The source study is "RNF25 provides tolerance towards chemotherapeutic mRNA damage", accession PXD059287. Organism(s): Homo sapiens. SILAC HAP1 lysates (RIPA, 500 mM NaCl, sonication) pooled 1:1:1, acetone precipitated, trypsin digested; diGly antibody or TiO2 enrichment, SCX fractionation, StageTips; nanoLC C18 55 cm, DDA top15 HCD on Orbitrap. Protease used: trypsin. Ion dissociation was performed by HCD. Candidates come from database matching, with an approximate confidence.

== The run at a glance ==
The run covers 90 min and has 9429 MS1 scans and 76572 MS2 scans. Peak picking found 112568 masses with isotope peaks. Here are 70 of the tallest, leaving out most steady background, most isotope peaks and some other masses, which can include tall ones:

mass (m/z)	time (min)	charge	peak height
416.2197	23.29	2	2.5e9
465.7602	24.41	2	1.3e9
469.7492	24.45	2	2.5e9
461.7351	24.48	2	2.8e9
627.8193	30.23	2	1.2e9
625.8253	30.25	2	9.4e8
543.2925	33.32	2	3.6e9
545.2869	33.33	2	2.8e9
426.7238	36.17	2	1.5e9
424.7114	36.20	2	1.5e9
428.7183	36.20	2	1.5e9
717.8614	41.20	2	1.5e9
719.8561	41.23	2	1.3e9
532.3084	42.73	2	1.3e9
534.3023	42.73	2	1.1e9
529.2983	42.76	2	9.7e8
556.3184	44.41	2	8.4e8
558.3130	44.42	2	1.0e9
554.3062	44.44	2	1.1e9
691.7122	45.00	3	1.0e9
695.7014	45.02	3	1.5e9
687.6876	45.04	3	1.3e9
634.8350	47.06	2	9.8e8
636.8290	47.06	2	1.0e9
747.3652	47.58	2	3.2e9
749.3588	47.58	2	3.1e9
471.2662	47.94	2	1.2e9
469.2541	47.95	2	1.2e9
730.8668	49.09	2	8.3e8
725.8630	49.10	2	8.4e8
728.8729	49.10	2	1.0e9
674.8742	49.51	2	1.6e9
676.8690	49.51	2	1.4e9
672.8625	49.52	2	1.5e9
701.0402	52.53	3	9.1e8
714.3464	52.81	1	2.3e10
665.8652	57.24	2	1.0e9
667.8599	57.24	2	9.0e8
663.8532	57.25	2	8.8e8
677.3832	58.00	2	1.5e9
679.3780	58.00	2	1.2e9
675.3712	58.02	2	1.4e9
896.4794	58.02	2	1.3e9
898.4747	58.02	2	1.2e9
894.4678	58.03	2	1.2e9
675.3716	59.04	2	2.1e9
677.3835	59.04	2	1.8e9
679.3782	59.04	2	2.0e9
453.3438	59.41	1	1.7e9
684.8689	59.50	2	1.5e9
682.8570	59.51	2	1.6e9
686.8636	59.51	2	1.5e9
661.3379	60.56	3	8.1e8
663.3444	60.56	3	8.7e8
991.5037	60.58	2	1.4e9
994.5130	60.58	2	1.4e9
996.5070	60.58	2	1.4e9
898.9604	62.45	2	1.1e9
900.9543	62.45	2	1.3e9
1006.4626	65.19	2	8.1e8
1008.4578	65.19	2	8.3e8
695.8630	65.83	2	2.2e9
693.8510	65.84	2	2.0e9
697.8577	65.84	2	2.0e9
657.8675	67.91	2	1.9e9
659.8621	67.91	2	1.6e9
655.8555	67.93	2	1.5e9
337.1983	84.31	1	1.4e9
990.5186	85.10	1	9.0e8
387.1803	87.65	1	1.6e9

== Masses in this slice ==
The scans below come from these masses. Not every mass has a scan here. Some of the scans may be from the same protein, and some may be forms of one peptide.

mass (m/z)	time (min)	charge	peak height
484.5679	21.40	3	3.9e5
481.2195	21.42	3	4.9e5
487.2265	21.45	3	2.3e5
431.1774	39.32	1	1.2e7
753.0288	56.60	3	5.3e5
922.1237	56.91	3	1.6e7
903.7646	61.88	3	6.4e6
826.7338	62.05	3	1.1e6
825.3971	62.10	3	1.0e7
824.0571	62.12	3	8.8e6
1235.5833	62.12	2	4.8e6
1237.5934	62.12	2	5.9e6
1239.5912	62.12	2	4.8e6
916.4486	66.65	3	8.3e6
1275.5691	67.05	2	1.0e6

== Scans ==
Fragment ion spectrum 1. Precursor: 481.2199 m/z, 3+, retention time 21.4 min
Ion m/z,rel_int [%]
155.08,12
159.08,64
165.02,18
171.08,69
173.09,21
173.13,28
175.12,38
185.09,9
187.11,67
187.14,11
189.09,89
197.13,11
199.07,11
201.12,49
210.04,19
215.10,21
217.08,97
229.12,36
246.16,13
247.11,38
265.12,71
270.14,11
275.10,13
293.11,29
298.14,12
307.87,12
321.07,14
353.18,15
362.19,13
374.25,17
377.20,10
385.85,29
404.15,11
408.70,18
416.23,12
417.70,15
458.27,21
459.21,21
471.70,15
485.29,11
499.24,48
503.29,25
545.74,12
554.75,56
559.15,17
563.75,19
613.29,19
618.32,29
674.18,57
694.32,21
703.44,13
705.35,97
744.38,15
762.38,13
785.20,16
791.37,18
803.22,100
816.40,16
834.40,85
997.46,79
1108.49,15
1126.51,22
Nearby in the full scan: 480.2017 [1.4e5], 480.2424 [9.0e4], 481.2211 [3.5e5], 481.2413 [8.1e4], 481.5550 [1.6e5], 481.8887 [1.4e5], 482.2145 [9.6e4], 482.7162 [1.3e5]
ID: TDVEYESDEKAR - almost certain, 99%
Source protein: Alkaline phosphatase, tissue-nonspecific isozyme (ALPL, P05186)
Labelled peaks:
| m/z | ion |
|---|---|
| 175.12 | y1 |
| 246.16 | y2 |
| 374.25 | y3 |
| 503.29 | y4 |
| 618.32 | y5 |
| 705.35 | y6 |
| 353.18 | y6++ |
| 834.40 | y7 |
| 417.70 | y7++ |
| 997.46 | y8 |
| 499.24 | y8++ |
| 1126.51 | y9 |
| 563.75 | y9++ |
| 613.29 | y10++ |
| 217.08 | b2 |
| 485.29 | y4-H2O |
| 816.40 | y7-H2O |
| 408.70 | y7-H2O++ |
| 1108.49 | y9-H2O |
| 554.75 | y9-H2O++ |
| 199.07 | b2-H2O |
| 298.14 | b3-H2O |
| 189.09 | a2 |
| 187.11 | internal-DV-CO |
| 201.12 | internal-VE-CO |
| 215.10 | internal-DV |
| 229.12 | internal-VE |
| 265.12 | internal-EY-CO |
| 293.11 | internal-EY |

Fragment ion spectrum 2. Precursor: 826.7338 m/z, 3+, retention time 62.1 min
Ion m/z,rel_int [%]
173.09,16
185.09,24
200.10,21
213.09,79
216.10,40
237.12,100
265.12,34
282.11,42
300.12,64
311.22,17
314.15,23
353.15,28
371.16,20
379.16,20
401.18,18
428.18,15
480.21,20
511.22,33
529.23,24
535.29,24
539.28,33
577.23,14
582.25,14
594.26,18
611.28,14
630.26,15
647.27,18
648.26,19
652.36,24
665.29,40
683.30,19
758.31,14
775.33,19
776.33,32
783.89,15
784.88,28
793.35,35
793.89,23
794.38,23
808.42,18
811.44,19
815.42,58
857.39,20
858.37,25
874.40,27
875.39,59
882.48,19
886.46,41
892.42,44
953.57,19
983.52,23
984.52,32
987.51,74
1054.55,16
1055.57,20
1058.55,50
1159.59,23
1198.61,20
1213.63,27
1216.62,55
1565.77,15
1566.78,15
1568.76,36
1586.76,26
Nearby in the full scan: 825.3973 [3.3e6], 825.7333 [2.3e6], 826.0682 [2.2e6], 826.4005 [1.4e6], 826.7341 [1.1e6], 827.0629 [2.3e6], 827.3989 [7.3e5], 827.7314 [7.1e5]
ID: TYNTNAQVPDSAGTATAYLC[+125.0477]GVK[+8.0142] - highly likely, 90%
Source protein: Alkaline phosphatase, tissue-nonspecific isozyme (ALPL, P05186)
Labelled peaks:
| m/z | ion |
|---|---|
| 311.22 | y3 |
| 539.28 | y4 |
| 652.36 | y5 |
| 815.42 | y6 |
| 886.46 | y7 |
| 987.51 | y8 |
| 1058.55 | y9 |
| 1159.59 | y10 |
| 1216.62 | y11 |
| 1586.76 | y15 |
| 793.89 | y15++ |
| 265.12 | b2 |
| 379.16 | b3 |
| 480.21 | b4 |
| 594.26 | b5 |
| 665.29 | b6 |
| 793.35 | b7 |
| 892.42 | b8 |
| 1198.61 | y11-H2O |
| 1568.76 | y15-H2O |
| 784.88 | y15-H2O++ |
| 577.23 | b5-NH3 |
| 647.27 | b6-H2O |
| 775.33 | b7-H2O |
| 776.33 | b7-NH3 |
| 874.40 | b8-H2O |
| 875.39 | b8-NH3 |
| 237.12 | a2 |
| 173.09 | internal-TA |
| 185.09 | internal-PD-CO |
| 200.10 | internal-AQ |
| 213.09 | internal-PD |
| 216.10 | internal-NT |
| 282.11 | internal-PDS-H2O |
| 300.12 | internal-PDS |
| 314.15 | internal-NAQ |
| 371.16 | internal-PDSA |
| 401.18 | internal-NTNA |
| 428.18 | internal-PDSAG |

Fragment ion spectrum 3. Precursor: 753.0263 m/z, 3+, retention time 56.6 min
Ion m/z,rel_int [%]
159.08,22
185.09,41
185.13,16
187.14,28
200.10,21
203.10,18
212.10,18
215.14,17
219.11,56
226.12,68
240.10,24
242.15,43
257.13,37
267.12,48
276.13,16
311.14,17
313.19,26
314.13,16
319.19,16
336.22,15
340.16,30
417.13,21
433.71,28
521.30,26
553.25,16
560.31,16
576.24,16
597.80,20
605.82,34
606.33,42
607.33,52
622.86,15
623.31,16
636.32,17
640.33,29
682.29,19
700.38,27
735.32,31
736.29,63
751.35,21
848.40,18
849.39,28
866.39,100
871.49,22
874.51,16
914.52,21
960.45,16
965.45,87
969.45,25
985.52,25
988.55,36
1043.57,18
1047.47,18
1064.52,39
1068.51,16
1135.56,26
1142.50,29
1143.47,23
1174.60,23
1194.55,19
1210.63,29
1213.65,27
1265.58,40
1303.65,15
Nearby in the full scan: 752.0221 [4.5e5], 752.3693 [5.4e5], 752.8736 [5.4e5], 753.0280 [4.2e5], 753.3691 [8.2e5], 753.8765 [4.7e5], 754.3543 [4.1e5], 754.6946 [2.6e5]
ID: QFYDQALQQAVVDDDANNAK(+4) - almost certain, 99%
Source protein: CD81 antigen (CD81, P60033)
Labelled peaks:
| m/z | ion |
|---|---|
| 336.22 | y3 |
| 521.30 | y5 |
| 636.32 | y6 |
| 751.35 | y7 |
| 866.39 | y8 |
| 965.45 | y9 |
| 1064.52 | y10 |
| 1135.56 | y11 |
| 276.13 | b2 |
| 682.29 | b5 |
| 319.19 | y3-NH3 |
| 623.31 | y12-H2O++ |
| 735.32 | b6-H2O |
| 736.29 | b6-NH3 |
| 848.40 | b7-H2O |
| 849.39 | b7-NH3 |
| 313.19 | internal-QAL |
| 417.13 | internal-DDDA |

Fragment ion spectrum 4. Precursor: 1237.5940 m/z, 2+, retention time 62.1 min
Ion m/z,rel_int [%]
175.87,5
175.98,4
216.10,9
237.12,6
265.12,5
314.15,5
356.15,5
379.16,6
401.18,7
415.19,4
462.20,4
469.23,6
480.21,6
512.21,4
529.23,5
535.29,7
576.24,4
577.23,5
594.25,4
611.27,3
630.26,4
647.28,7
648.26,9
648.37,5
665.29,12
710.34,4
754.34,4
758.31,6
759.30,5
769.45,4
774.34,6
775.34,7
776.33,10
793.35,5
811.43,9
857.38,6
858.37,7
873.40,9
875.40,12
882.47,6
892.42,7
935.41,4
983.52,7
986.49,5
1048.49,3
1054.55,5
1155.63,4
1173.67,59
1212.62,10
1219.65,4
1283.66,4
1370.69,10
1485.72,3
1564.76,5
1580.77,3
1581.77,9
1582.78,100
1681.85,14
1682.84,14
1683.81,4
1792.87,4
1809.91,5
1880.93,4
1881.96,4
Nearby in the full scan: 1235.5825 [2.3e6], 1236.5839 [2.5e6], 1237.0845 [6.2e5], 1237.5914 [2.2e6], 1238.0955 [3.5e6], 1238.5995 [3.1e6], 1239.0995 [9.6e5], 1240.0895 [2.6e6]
Compared with scan 2, the neutral mass is about 4.01 Da lighter. The peaks in common include scan 2's b2, b3, b4, b5, b6, b7 and b8. Moved by the same mass: that scan's y6 to 811.43, y7 to 882.47, y8 to 983.52, y9 to 1054.55, y11 to 1212.62.
ID: TYNTNAQVPDSAGTATAYLC[+125.0477]GVK[+4.0251] - highly likely, 90%
Source protein: Alkaline phosphatase, tissue-nonspecific isozyme (ALPL, P05186)
Labelled peaks:
| m/z | ion |
|---|---|
| 535.29 | y4 |
| 648.37 | y5 |
| 811.43 | y6 |
| 882.47 | y7 |
| 983.52 | y8 |
| 1054.55 | y9 |
| 1212.62 | y11 |
| 1283.66 | y12 |
| 1370.69 | y13 |
| 1485.72 | y14 |
| 1582.78 | y15 |
| 1681.85 | y16 |
| 1809.91 | y17 |
| 1880.93 | y18 |
| 265.12 | b2 |
| 379.16 | b3 |
| 480.21 | b4 |
| 594.25 | b5 |
| 665.29 | b6 |
| 793.35 | b7 |
| 892.42 | b8 |
| 1564.76 | y15-H2O |
| 1792.87 | y17-NH3 |
| 462.20 | b4-H2O |
| 576.24 | b5-H2O |
| 577.23 | b5-NH3 |
| 647.28 | b6-H2O |
| 648.26 | b6-NH3 |
| 775.34 | b7-H2O |
| 776.33 | b7-NH3 |
| 875.40 | b8-NH3 |
| 237.12 | a2 |
| 216.10 | internal-NT |
| 314.15 | internal-NAQ |
| 401.18 | internal-NTNA |
| 415.19 | internal-TNAQ |

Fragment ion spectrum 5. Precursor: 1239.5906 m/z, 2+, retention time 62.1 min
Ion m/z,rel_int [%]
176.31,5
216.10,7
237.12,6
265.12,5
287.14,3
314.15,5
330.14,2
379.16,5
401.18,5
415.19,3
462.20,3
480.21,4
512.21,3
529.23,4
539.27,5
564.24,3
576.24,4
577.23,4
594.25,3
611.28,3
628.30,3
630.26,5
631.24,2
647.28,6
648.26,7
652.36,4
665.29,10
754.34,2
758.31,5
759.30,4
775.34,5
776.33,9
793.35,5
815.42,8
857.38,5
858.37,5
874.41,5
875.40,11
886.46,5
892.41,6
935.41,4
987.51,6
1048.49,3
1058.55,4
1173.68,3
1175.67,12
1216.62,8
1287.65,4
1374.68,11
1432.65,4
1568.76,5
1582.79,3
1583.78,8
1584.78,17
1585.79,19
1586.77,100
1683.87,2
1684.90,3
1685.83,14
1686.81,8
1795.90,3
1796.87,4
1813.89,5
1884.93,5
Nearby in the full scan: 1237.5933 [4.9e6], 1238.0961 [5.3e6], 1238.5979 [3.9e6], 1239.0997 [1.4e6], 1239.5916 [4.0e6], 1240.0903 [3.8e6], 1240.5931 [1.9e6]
Same neutral mass as scan 2, in a different charge state and at about the same time. The peaks in common include that scan's y4, y5, y6, y7, y8, y9, y11 and y15.
ID: TYNTNAQVPDSAGTATAYLC[+125.0477]GVK[+8.0142] - highly likely, 90%
Source protein: Alkaline phosphatase, tissue-nonspecific isozyme (ALPL, P05186)
Labelled peaks:
| m/z | ion |
|---|---|
| 539.27 | y4 |
| 652.36 | y5 |
| 815.42 | y6 |
| 886.46 | y7 |
| 987.51 | y8 |
| 1058.55 | y9 |
| 1216.62 | y11 |
| 1287.65 | y12 |
| 1374.68 | y13 |
| 1586.77 | y15 |
| 1685.83 | y16 |
| 1813.89 | y17 |
| 1884.93 | y18 |
| 265.12 | b2 |
| 379.16 | b3 |
| 480.21 | b4 |
| 594.25 | b5 |
| 665.29 | b6 |
| 793.35 | b7 |
| 892.41 | b8 |
| 1568.76 | y15-H2O |
| 1796.87 | y17-NH3 |
| 462.20 | b4-H2O |
| 576.24 | b5-H2O |
| 577.23 | b5-NH3 |
| 647.28 | b6-H2O |
| 648.26 | b6-NH3 |
| 775.34 | b7-H2O |
| 776.33 | b7-NH3 |
| 874.41 | b8-H2O |
| 875.40 | b8-NH3 |
| 237.12 | a2 |
| 216.10 | internal-NT |
| 287.14 | internal-TNA |
| 314.15 | internal-NAQ |
| 330.14 | internal-NTN |
| 401.18 | internal-NTNA |
| 415.19 | internal-TNAQ |

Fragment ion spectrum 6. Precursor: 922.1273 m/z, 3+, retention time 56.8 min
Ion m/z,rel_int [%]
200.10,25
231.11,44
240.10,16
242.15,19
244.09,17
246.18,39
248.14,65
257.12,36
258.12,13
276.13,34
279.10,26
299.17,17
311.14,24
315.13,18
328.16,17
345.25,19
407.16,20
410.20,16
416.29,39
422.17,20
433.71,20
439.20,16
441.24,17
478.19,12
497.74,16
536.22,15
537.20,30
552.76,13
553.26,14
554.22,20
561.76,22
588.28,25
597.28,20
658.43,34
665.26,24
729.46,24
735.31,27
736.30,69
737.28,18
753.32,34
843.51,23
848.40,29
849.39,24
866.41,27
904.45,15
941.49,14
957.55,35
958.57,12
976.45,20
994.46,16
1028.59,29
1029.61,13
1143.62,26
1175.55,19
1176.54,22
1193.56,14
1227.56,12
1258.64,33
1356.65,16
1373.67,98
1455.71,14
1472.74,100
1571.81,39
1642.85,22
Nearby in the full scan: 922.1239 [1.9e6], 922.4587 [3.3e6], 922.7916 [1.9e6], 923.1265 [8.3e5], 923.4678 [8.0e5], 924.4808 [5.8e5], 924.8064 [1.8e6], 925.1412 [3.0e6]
Against scan 3, this peptide measures about 507.30 Da heavier. Shared peaks include scan 3's b2. Shifted by that mass: that scan's y3 to 843.51 (y7 here), y5 to 1028.59 (y9 here), y6 to 1143.62 (y10 here), y7 to 1258.64 (y11 here), y8 to 1373.67 (y12 here).
ID: QFYDQALQQAVVDDDANNAK(gg)AVVK - almost certain, 99%
Source protein: CD81 antigen (CD81, P60033)
Labelled peaks:
| m/z | ion |
|---|---|
| 246.18 | y2 |
| 345.25 | y3 |
| 416.29 | y4 |
| 658.43 | y5 |
| 729.46 | y6 |
| 843.51 | y7 |
| 957.55 | y8 |
| 1028.59 | y9 |
| 1143.62 | y10 |
| 1258.64 | y11 |
| 1373.67 | y12 |
| 1472.74 | y13 |
| 1571.81 | y14 |
| 1642.85 | y15 |
| 276.13 | b2 |
| 439.20 | b3 |
| 554.22 | b4 |
| 753.32 | b6 |
| 866.41 | b7 |
| 994.46 | b8 |
| 1193.56 | b10 |
| 1356.65 | y12-NH3 |
| 1455.71 | y13-NH3 |
| 258.12 | b2-H2O |
| 422.17 | b3-NH3 |
| 536.22 | b4-H2O |
| 537.20 | b4-NH3 |
| 665.26 | b5-NH3 |
| 735.31 | b6-H2O |
| 736.30 | b6-NH3 |
| 848.40 | b7-H2O |
| 849.39 | b7-NH3 |
| 976.45 | b8-H2O |
| 1175.55 | b10-H2O |
| 1176.54 | b10-NH3 |
| 248.14 | a2 |
| 200.10 | internal-QA |
| 242.15 | internal-LQ |
| 244.09 | internal-DQ |
| 257.12 | internal-QQ |
| 279.10 | internal-YD |
| 299.17 | internal-QAV |
| 315.13 | internal-DQA |
| 328.16 | internal-QQA |
| 407.16 | internal-YDQ |
| 441.24 | internal-QALQ |
| 478.19 | internal-YDQA |

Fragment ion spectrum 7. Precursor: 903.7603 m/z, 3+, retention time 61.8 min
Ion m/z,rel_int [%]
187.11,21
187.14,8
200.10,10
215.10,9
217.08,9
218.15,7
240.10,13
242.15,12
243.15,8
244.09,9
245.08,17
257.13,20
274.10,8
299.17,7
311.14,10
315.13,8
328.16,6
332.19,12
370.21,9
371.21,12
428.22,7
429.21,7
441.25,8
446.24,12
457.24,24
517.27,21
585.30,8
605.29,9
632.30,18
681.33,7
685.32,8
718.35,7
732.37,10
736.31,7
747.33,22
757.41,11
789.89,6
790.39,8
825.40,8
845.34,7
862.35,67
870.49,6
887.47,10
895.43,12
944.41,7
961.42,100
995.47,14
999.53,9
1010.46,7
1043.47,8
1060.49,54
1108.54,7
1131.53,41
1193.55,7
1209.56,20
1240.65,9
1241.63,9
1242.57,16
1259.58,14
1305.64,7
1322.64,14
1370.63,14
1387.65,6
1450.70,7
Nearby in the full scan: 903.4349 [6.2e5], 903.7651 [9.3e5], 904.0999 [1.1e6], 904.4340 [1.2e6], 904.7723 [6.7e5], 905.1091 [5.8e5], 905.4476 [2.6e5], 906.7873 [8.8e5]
ID: DVK(gg)QFYDQALQQAVVDDDANNAK - almost certain, 99%
Source protein: CD81 antigen (CD81, P60033)
Labelled peaks:
| m/z | ion |
|---|---|
| 218.15 | y2 |
| 332.19 | y3 |
| 446.24 | y4 |
| 517.27 | y5 |
| 632.30 | y6 |
| 747.33 | y7 |
| 862.35 | y8 |
| 961.42 | y9 |
| 1060.49 | y10 |
| 1131.53 | y11 |
| 1259.58 | y12 |
| 1387.65 | y13 |
| 215.10 | b2 |
| 457.24 | b3 |
| 585.30 | b4 |
| 732.37 | b5 |
| 895.43 | b6 |
| 1010.46 | b7 |
| 1209.56 | b9 |
| 605.29 | b9++ |
| 1322.64 | b10 |
| 1450.70 | b11 |
| 789.89 | b12++ |
| 825.40 | b13++ |
| 429.21 | y4-NH3 |
| 1043.47 | y10-NH3 |
| 1242.57 | y12-NH3 |
| 1370.63 | y13-NH3 |
| 685.32 | y13-H2O++ |
| 187.11 | a2 |
| 200.10 | internal-QA |
| 242.15 | internal-LQ |
| 244.09 | internal-DQ |
| 257.13 | internal-QQ |
| 299.17 | internal-QAV |
| 311.14 | internal-FY |
| 315.13 | internal-DQA |
| 328.16 | internal-QQA |
| 370.21 | internal-LQQ |
| 371.21 | internal-K(gg)Q |
| 428.22 | internal-DQAL |
| 441.25 | internal-QALQ |
| 790.39 | b12++ isotope |

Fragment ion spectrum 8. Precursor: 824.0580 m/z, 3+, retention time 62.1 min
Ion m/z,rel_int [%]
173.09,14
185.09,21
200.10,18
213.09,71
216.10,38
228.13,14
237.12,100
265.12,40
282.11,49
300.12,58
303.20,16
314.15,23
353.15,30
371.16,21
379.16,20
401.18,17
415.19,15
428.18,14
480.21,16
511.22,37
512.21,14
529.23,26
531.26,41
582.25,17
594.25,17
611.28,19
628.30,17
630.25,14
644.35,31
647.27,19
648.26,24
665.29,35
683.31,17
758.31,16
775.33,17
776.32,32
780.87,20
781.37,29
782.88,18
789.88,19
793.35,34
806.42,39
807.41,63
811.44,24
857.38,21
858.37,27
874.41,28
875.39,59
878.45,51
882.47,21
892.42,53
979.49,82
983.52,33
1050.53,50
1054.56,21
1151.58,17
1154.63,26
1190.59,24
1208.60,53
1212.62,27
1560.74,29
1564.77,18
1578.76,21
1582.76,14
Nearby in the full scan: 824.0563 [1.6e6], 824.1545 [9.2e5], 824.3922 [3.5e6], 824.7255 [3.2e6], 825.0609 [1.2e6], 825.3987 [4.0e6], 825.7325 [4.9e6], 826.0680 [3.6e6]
Compared with scan 4, the neutral mass is about 4.02 Da lighter. Shared peaks include scan 4's b2, b3, b4, b5, b6, b7 and b8. Shifted by that mass: that scan's y4 to 531.26, y5 to 644.35, y6 to 807.41, y7 to 878.45, y8 to 979.49.
ID: TYNTNAQVPDSAGTATAYLC[+125.0477]GVK - highly likely, 90%
Source protein: Alkaline phosphatase, tissue-nonspecific isozyme (ALPL, P05186)
Labelled peaks:
| m/z | ion |
|---|---|
| 303.20 | y3 |
| 531.26 | y4 |
| 644.35 | y5 |
| 807.41 | y6 |
| 878.45 | y7 |
| 979.49 | y8 |
| 1050.53 | y9 |
| 1151.58 | y10 |
| 1208.60 | y11 |
| 1578.76 | y15 |
| 789.88 | y15++ |
| 265.12 | b2 |
| 379.16 | b3 |
| 480.21 | b4 |
| 594.25 | b5 |
| 665.29 | b6 |
| 793.35 | b7 |
| 892.42 | b8 |
| 1190.59 | y11-H2O |
| 1560.74 | y15-H2O |
| 780.87 | y15-H2O++ |
| 647.27 | b6-H2O |
| 648.26 | b6-NH3 |
| 775.33 | b7-H2O |
| 776.32 | b7-NH3 |
| 874.41 | b8-H2O |
| 875.39 | b8-NH3 |
| 237.12 | a2 |
| 173.09 | internal-TA |
| 185.09 | internal-PD-CO |
| 200.10 | internal-AQ |
| 213.09 | internal-PD |
| 216.10 | internal-NT |
| 228.13 | internal-QV |
| 282.11 | internal-PDS-H2O |
| 300.12 | internal-PDS |
| 314.15 | internal-NAQ |
| 371.16 | internal-PDSA |
| 401.18 | internal-NTNA |
| 415.19 | internal-TNAQ |
| 428.18 | internal-PDSAG |
| 529.23 | internal-PDSAGT |
| 781.37 | y15-H2O++ isotope |

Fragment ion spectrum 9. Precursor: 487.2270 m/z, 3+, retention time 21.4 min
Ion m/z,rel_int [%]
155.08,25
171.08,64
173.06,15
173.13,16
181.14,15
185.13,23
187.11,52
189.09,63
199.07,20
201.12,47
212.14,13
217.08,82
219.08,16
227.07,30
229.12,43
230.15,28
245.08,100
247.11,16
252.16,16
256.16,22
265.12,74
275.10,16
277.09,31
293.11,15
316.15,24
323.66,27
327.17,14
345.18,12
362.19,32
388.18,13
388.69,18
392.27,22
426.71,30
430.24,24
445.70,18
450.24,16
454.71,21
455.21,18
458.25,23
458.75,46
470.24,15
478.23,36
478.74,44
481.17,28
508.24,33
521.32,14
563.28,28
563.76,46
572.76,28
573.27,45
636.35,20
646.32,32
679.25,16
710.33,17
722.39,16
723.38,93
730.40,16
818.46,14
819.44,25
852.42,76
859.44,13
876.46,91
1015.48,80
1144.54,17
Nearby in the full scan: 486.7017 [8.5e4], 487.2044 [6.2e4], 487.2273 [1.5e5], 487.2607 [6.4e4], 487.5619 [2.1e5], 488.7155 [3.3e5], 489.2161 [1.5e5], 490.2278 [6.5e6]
Compared with scan 1, the neutral mass is about 18.02 Da heavier. Recurring here: that scan's b2. Shifted by that mass, divided by the ion's charge: that scan's y3 to 392.27, y4 to 521.32, y5 to 636.35, y6 to 723.38, y6++ to 362.19.
ID: TDVEYESDEK(+8)AR(+10) - almost certain, 99%
Source protein: Alkaline phosphatase, tissue-nonspecific isozyme (ALPL, P05186)
Labelled peaks:
| m/z | ion |
|---|---|
| 185.13 | y1 |
| 256.16 | y2 |
| 392.27 | y3 |
| 521.32 | y4 |
| 636.35 | y5 |
| 723.38 | y6 |
| 362.19 | y6++ |
| 852.42 | y7 |
| 426.71 | y7++ |
| 1015.48 | y8 |
| 508.24 | y8++ |
| 1144.54 | y9 |
| 572.76 | y9++ |
| 217.08 | b2 |
| 316.15 | b3 |
| 252.16 | y4-H2O++ |
| 563.76 | y9-H2O++ |
| 199.07 | b2-H2O |
| 189.09 | a2 |

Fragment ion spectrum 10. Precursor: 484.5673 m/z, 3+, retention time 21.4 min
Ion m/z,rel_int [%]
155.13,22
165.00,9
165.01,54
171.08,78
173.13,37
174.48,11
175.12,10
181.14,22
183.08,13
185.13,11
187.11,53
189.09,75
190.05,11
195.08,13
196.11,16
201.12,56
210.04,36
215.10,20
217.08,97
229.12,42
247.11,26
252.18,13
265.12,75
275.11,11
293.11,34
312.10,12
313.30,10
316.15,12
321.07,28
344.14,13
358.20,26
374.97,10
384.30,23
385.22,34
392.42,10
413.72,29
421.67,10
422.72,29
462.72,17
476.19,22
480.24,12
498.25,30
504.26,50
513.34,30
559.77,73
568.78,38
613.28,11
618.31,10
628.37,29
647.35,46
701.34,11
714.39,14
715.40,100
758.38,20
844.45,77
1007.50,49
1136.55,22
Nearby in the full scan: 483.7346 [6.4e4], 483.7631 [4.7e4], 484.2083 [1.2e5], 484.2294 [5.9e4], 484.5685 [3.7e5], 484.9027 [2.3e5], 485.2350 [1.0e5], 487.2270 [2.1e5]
Compared with scan 1, the neutral mass is about 10.04 Da heavier. Recurring here: scan 1's b2. Shifted by that mass, divided by the ion's charge: scan 1's y3 to 384.30, y4 to 513.34, y5 to 628.37, y6 to 715.40, y6++ to 358.20.
ID: TDVEYESDEK(+4)AR(+6) - almost certain, 99%
Source protein: Alkaline phosphatase, tissue-nonspecific isozyme (ALPL, P05186)
Labelled peaks:
| m/z | ion |
|---|---|
| 181.14 | y1 |
| 252.18 | y2 |
| 384.30 | y3 |
| 513.34 | y4 |
| 628.37 | y5 |
| 715.40 | y6 |
| 358.20 | y6++ |
| 844.45 | y7 |
| 422.72 | y7++ |
| 1007.50 | y8 |
| 504.26 | y8++ |
| 1136.55 | y9 |
| 568.78 | y9++ |
| 618.31 | y10++ |
| 217.08 | b2 |
| 316.15 | b3 |
| 413.72 | y7-H2O++ |
| 559.77 | y9-H2O++ |
| 189.09 | a2 |
| 187.11 | internal-DV-CO |
| 201.12 | internal-VE-CO |
| 215.10 | internal-DV |
| 229.12 | internal-VE |
| 265.12 | internal-EY-CO |
| 275.11 | internal-EY-H2O |
| 293.11 | internal-EY |
| 344.14 | internal-DVE |

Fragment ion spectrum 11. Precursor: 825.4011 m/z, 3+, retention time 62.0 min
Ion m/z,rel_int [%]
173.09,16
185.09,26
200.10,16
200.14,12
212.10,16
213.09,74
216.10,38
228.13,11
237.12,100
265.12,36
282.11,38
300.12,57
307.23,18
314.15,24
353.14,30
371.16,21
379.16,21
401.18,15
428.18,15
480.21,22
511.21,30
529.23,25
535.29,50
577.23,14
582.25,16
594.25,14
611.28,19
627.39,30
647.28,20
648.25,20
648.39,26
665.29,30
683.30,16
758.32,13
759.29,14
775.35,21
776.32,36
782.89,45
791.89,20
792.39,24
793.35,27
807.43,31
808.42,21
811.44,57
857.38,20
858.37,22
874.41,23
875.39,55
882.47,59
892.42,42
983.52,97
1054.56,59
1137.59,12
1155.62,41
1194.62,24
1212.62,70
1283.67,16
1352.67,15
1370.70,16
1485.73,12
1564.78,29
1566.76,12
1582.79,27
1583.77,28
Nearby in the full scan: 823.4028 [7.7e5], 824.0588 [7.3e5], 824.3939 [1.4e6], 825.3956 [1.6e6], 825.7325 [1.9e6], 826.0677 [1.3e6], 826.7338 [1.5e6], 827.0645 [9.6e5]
The same neutral mass as scan 4, in a different charge state and at about the same time. Shared peaks include that scan's y7, y8, y9, y11, y12, y13, y14 and y15.
ID: TYNTNAQVPDSAGTATAYLC[+125.0477]GVK[+4.0251] - highly likely, 90%
Source protein: Alkaline phosphatase, tissue-nonspecific isozyme (ALPL, P05186)
Labelled peaks:
| m/z | ion |
|---|---|
| 307.23 | y3 |
| 535.29 | y4 |
| 811.44 | y6 |
| 882.47 | y7 |
| 983.52 | y8 |
| 1054.56 | y9 |
| 1155.62 | y10 |
| 1212.62 | y11 |
| 1283.67 | y12 |
| 1370.70 | y13 |
| 1485.73 | y14 |
| 1582.79 | y15 |
| 791.89 | y15++ |
| 265.12 | b2 |
| 379.16 | b3 |
| 480.21 | b4 |
| 594.25 | b5 |
| 665.29 | b6 |
| 793.35 | b7 |
| 892.42 | b8 |
| 1137.59 | y10-H2O |
| 1194.62 | y11-H2O |
| 1352.67 | y13-H2O |
| 1564.78 | y15-H2O |
| 782.89 | y15-H2O++ |
| 577.23 | b5-NH3 |
| 647.28 | b6-H2O |
| 775.35 | b7-H2O |
| 776.32 | b7-NH3 |
| 874.41 | b8-H2O |
| 875.39 | b8-NH3 |
| 237.12 | a2 |
| 173.09 | internal-TA |
| 185.09 | internal-PD-CO |
| 200.10 | internal-AQ |
| 200.14 | internal-QV-CO |
| 213.09 | internal-PD |
| 216.10 | internal-NT |
| 228.13 | internal-QV |
| 282.11 | internal-PDS-H2O |
| 300.12 | internal-PDS |
| 314.15 | internal-NAQ |
| 371.16 | internal-PDSA |
| 401.18 | internal-NTNA |
| 428.18 | internal-PDSAG |
| 792.39 | y15++ isotope |

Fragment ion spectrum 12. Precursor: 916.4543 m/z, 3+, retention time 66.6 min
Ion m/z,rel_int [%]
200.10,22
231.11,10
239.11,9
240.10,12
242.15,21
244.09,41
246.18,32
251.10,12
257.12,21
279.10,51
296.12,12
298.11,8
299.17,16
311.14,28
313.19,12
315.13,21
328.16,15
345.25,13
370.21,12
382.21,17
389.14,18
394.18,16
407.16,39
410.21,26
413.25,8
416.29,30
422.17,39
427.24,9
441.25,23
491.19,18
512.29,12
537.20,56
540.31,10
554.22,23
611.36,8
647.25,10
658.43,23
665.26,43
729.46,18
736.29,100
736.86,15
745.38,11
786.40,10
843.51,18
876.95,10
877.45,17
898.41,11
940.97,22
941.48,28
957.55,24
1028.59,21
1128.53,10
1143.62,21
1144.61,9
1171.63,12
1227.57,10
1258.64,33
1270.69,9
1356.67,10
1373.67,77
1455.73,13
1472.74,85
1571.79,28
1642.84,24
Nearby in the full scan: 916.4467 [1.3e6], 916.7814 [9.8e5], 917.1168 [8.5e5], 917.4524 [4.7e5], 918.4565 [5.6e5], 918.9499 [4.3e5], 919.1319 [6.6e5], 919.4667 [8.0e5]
Relative to scan 6, this peptide measures about 17.02 Da lighter. Recurring here: scan 6's y8, y9, y10, y11, y12, y13, y14 and y15. Shifted by that mass: that scan's b3 to 422.17, b4 to 537.20, b6 to 736.29.
ID: (pyro)-QFYDQALQQAVVDDDANNAK(gg)AVVK - almost certain, 99%
Source protein: CD81 antigen (CD81, P60033)
Labelled peaks:
| m/z | ion |
|---|---|
| 246.18 | y2 |
| 345.25 | y3 |
| 416.29 | y4 |
| 658.43 | y5 |
| 729.46 | y6 |
| 843.51 | y7 |
| 957.55 | y8 |
| 1028.59 | y9 |
| 1143.62 | y10 |
| 1258.64 | y11 |
| 1373.67 | y12 |
| 1472.74 | y13 |
| 736.86 | y13++ |
| 1571.79 | y14 |
| 786.40 | y14++ |
| 1642.84 | y15 |
| 422.17 | b3 |
| 537.20 | b4 |
| 665.26 | b5 |
| 736.29 | b6 |
| 876.95 | y16-H2O++ |
| 877.45 | y16-NH3++ |
| 940.97 | y17-H2O++ |
| 647.25 | b5-H2O |
| 1356.67 | b12-H2O |
| 231.11 | a2 |
| 394.18 | a3 |
| 200.10 | internal-QA |
| 242.15 | internal-LQ |
| 244.09 | internal-DQ |
| 251.10 | internal-YD-CO |
| 257.12 | internal-QQ |
| 279.10 | internal-YD |
| 299.17 | internal-QAV |
| 313.19 | internal-QAL |
| 315.13 | internal-DQA |
| 328.16 | internal-QQA |
| 370.21 | internal-LQQ |
| 407.16 | internal-YDQ |
| 413.25 | internal-K(gg)AV |
| 441.25 | internal-QALQ |

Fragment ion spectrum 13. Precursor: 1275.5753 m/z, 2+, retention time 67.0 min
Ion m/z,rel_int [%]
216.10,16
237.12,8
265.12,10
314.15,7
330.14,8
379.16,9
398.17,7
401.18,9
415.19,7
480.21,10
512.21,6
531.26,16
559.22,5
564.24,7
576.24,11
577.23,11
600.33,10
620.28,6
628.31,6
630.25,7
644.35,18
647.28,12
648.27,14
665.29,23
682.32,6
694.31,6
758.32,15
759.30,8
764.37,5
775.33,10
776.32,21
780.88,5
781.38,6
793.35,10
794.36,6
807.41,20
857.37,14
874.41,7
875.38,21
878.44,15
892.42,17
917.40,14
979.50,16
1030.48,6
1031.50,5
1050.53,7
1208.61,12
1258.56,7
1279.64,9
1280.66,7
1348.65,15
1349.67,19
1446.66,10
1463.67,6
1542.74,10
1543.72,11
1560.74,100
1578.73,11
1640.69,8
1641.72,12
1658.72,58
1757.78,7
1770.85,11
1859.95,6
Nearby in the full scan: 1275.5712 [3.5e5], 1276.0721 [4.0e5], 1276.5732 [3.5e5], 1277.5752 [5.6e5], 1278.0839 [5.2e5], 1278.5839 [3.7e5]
Against scan 8, this peptide measures about 79.98 Da heavier. Shared peaks include that scan's b8, y4, y5, y6, y7, y8, y9 and y11. Moved by the same mass: that scan's y15 to 1658.72.
ID: TYNTNAQVPDS[+79.9663]AGTATAYLC[+125.0477]GVK - highly likely, 90%
Source protein: Alkaline phosphatase, tissue-nonspecific isozyme (ALPL, P05186)
Labelled peaks:
| m/z | ion |
|---|---|
| 531.26 | y4 |
| 644.35 | y5 |
| 807.41 | y6 |
| 878.44 | y7 |
| 979.50 | y8 |
| 1050.53 | y9 |
| 1208.61 | y11 |
| 1279.64 | y12 |
| 1658.72 | y15 |
| 1757.78 | y16 |
| 265.12 | b2 |
| 379.16 | b3 |
| 480.21 | b4 |
| 665.29 | b6 |
| 793.35 | b7 |
| 892.42 | b8 |
| 1348.65 | y13-H3PO4 |
| 1463.67 | y14-H3PO4 |
| 1560.74 | y15-H3PO4 |
| 1640.69 | y15-H2O |
| 780.88 | y15-H3PO4++ |
| 576.24 | b5-H2O |
| 577.23 | b5-NH3 |
| 647.28 | b6-H2O |
| 648.27 | b6-NH3 |
| 775.33 | b7-H2O |
| 776.32 | b7-NH3 |
| 874.41 | b8-H2O |
| 875.38 | b8-NH3 |
| 237.12 | a2 |
| 216.10 | internal-NT |
| 314.15 | internal-NAQ |
| 330.14 | internal-NTN |
| 401.18 | internal-NTNA |
| 415.19 | internal-TNAQ |
| 781.38 | y15-H3PO4++ isotope |
| 1349.67 | y13-H3PO4 isotope |

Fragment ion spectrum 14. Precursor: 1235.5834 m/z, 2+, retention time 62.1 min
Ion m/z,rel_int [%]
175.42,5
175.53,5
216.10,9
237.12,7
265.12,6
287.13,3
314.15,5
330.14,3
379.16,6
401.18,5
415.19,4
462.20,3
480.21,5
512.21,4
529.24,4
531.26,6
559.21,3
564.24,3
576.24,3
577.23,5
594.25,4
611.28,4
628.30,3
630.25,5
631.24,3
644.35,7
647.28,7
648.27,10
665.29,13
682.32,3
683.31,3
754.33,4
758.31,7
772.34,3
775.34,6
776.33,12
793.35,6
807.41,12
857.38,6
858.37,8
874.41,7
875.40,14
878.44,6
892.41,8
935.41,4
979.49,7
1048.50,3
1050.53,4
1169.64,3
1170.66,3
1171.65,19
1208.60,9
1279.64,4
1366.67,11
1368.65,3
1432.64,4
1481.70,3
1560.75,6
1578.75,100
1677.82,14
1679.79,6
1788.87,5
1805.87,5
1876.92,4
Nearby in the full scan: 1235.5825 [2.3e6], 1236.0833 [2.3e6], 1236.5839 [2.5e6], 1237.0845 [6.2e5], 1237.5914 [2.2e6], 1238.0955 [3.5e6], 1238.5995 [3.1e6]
Same neutral mass as scan 8, at another charge and at about the same time. The peaks in common include scan 8's y4, y5, y6, y7, y8, y9, y11 and y15.
ID: TYNTNAQVPDSAGTATAYLC[+125.0477]GVK - highly likely, 90%
Source protein: Alkaline phosphatase, tissue-nonspecific isozyme (ALPL, P05186)
Labelled peaks:
| m/z | ion |
|---|---|
| 531.26 | y4 |
| 644.35 | y5 |
| 807.41 | y6 |
| 878.44 | y7 |
| 979.49 | y8 |
| 1050.53 | y9 |
| 1208.60 | y11 |
| 1279.64 | y12 |
| 1366.67 | y13 |
| 1481.70 | y14 |
| 1578.75 | y15 |
| 1677.82 | y16 |
| 1805.87 | y17 |
| 1876.92 | y18 |
| 265.12 | b2 |
| 379.16 | b3 |
| 480.21 | b4 |
| 594.25 | b5 |
| 665.29 | b6 |
| 793.35 | b7 |
| 892.41 | b8 |
| 1560.75 | y15-H2O |
| 462.20 | b4-H2O |
| 576.24 | b5-H2O |
| 577.23 | b5-NH3 |
| 647.28 | b6-H2O |
| 648.27 | b6-NH3 |
| 775.34 | b7-H2O |
| 776.33 | b7-NH3 |
| 874.41 | b8-H2O |
| 875.40 | b8-NH3 |
| 237.12 | a2 |
| 216.10 | internal-NT |
| 287.13 | internal-TNA |
| 314.15 | internal-NAQ |
| 330.14 | internal-NTN |
| 401.18 | internal-NTNA |
| 415.19 | internal-TNAQ |

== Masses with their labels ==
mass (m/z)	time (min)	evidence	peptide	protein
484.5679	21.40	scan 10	TDVEYESDEK(+4)AR(+6)	ALPL
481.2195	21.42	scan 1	TDVEYESDEKAR	ALPL
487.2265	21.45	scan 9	TDVEYESDEK(+8)AR(+10)	ALPL
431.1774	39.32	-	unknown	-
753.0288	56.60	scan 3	QFYDQALQQAVVDDDANNAK(+4)	CD81
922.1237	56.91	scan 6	QFYDQALQQAVVDDDANNAK(gg)AVVK	CD81
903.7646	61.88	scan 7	DVK(gg)QFYDQALQQAVVDDDANNAK	CD81
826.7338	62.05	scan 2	TYNTNAQVPDSAGTATAYLC[+125.0477]GVK[+8.0142]	ALPL
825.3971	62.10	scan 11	TYNTNAQVPDSAGTATAYLC[+125.0477]GVK[+4.0251]	ALPL
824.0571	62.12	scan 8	TYNTNAQVPDSAGTATAYLC[+125.0477]GVK	ALPL
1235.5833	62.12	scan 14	TYNTNAQVPDSAGTATAYLC[+125.0477]GVK	ALPL
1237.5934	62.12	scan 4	TYNTNAQVPDSAGTATAYLC[+125.0477]GVK[+4.0251]	ALPL
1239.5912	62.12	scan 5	TYNTNAQVPDSAGTATAYLC[+125.0477]GVK[+8.0142]	ALPL
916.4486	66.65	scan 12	(pyro)-QFYDQALQQAVVDDDANNAK(gg)AVVK	CD81
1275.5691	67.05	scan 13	TYNTNAQVPDS[+79.9663]AGTATAYLC[+125.0477]GVK	ALPL

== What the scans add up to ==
- Scans 1, 2, 4, 5, 8, 9, 10, 11, 13 and 14: 2 peptides of Alkaline phosphatase, tissue-nonspecific isozyme (ALPL, P05186). These scans cover residues 100-122 and 232-243 of its 524 residues.
- Scans 3, 6, 7 and 12: 3 peptides of CD81 antigen (CD81, P60033). These scans cover residues 122-148 of its 236 residues.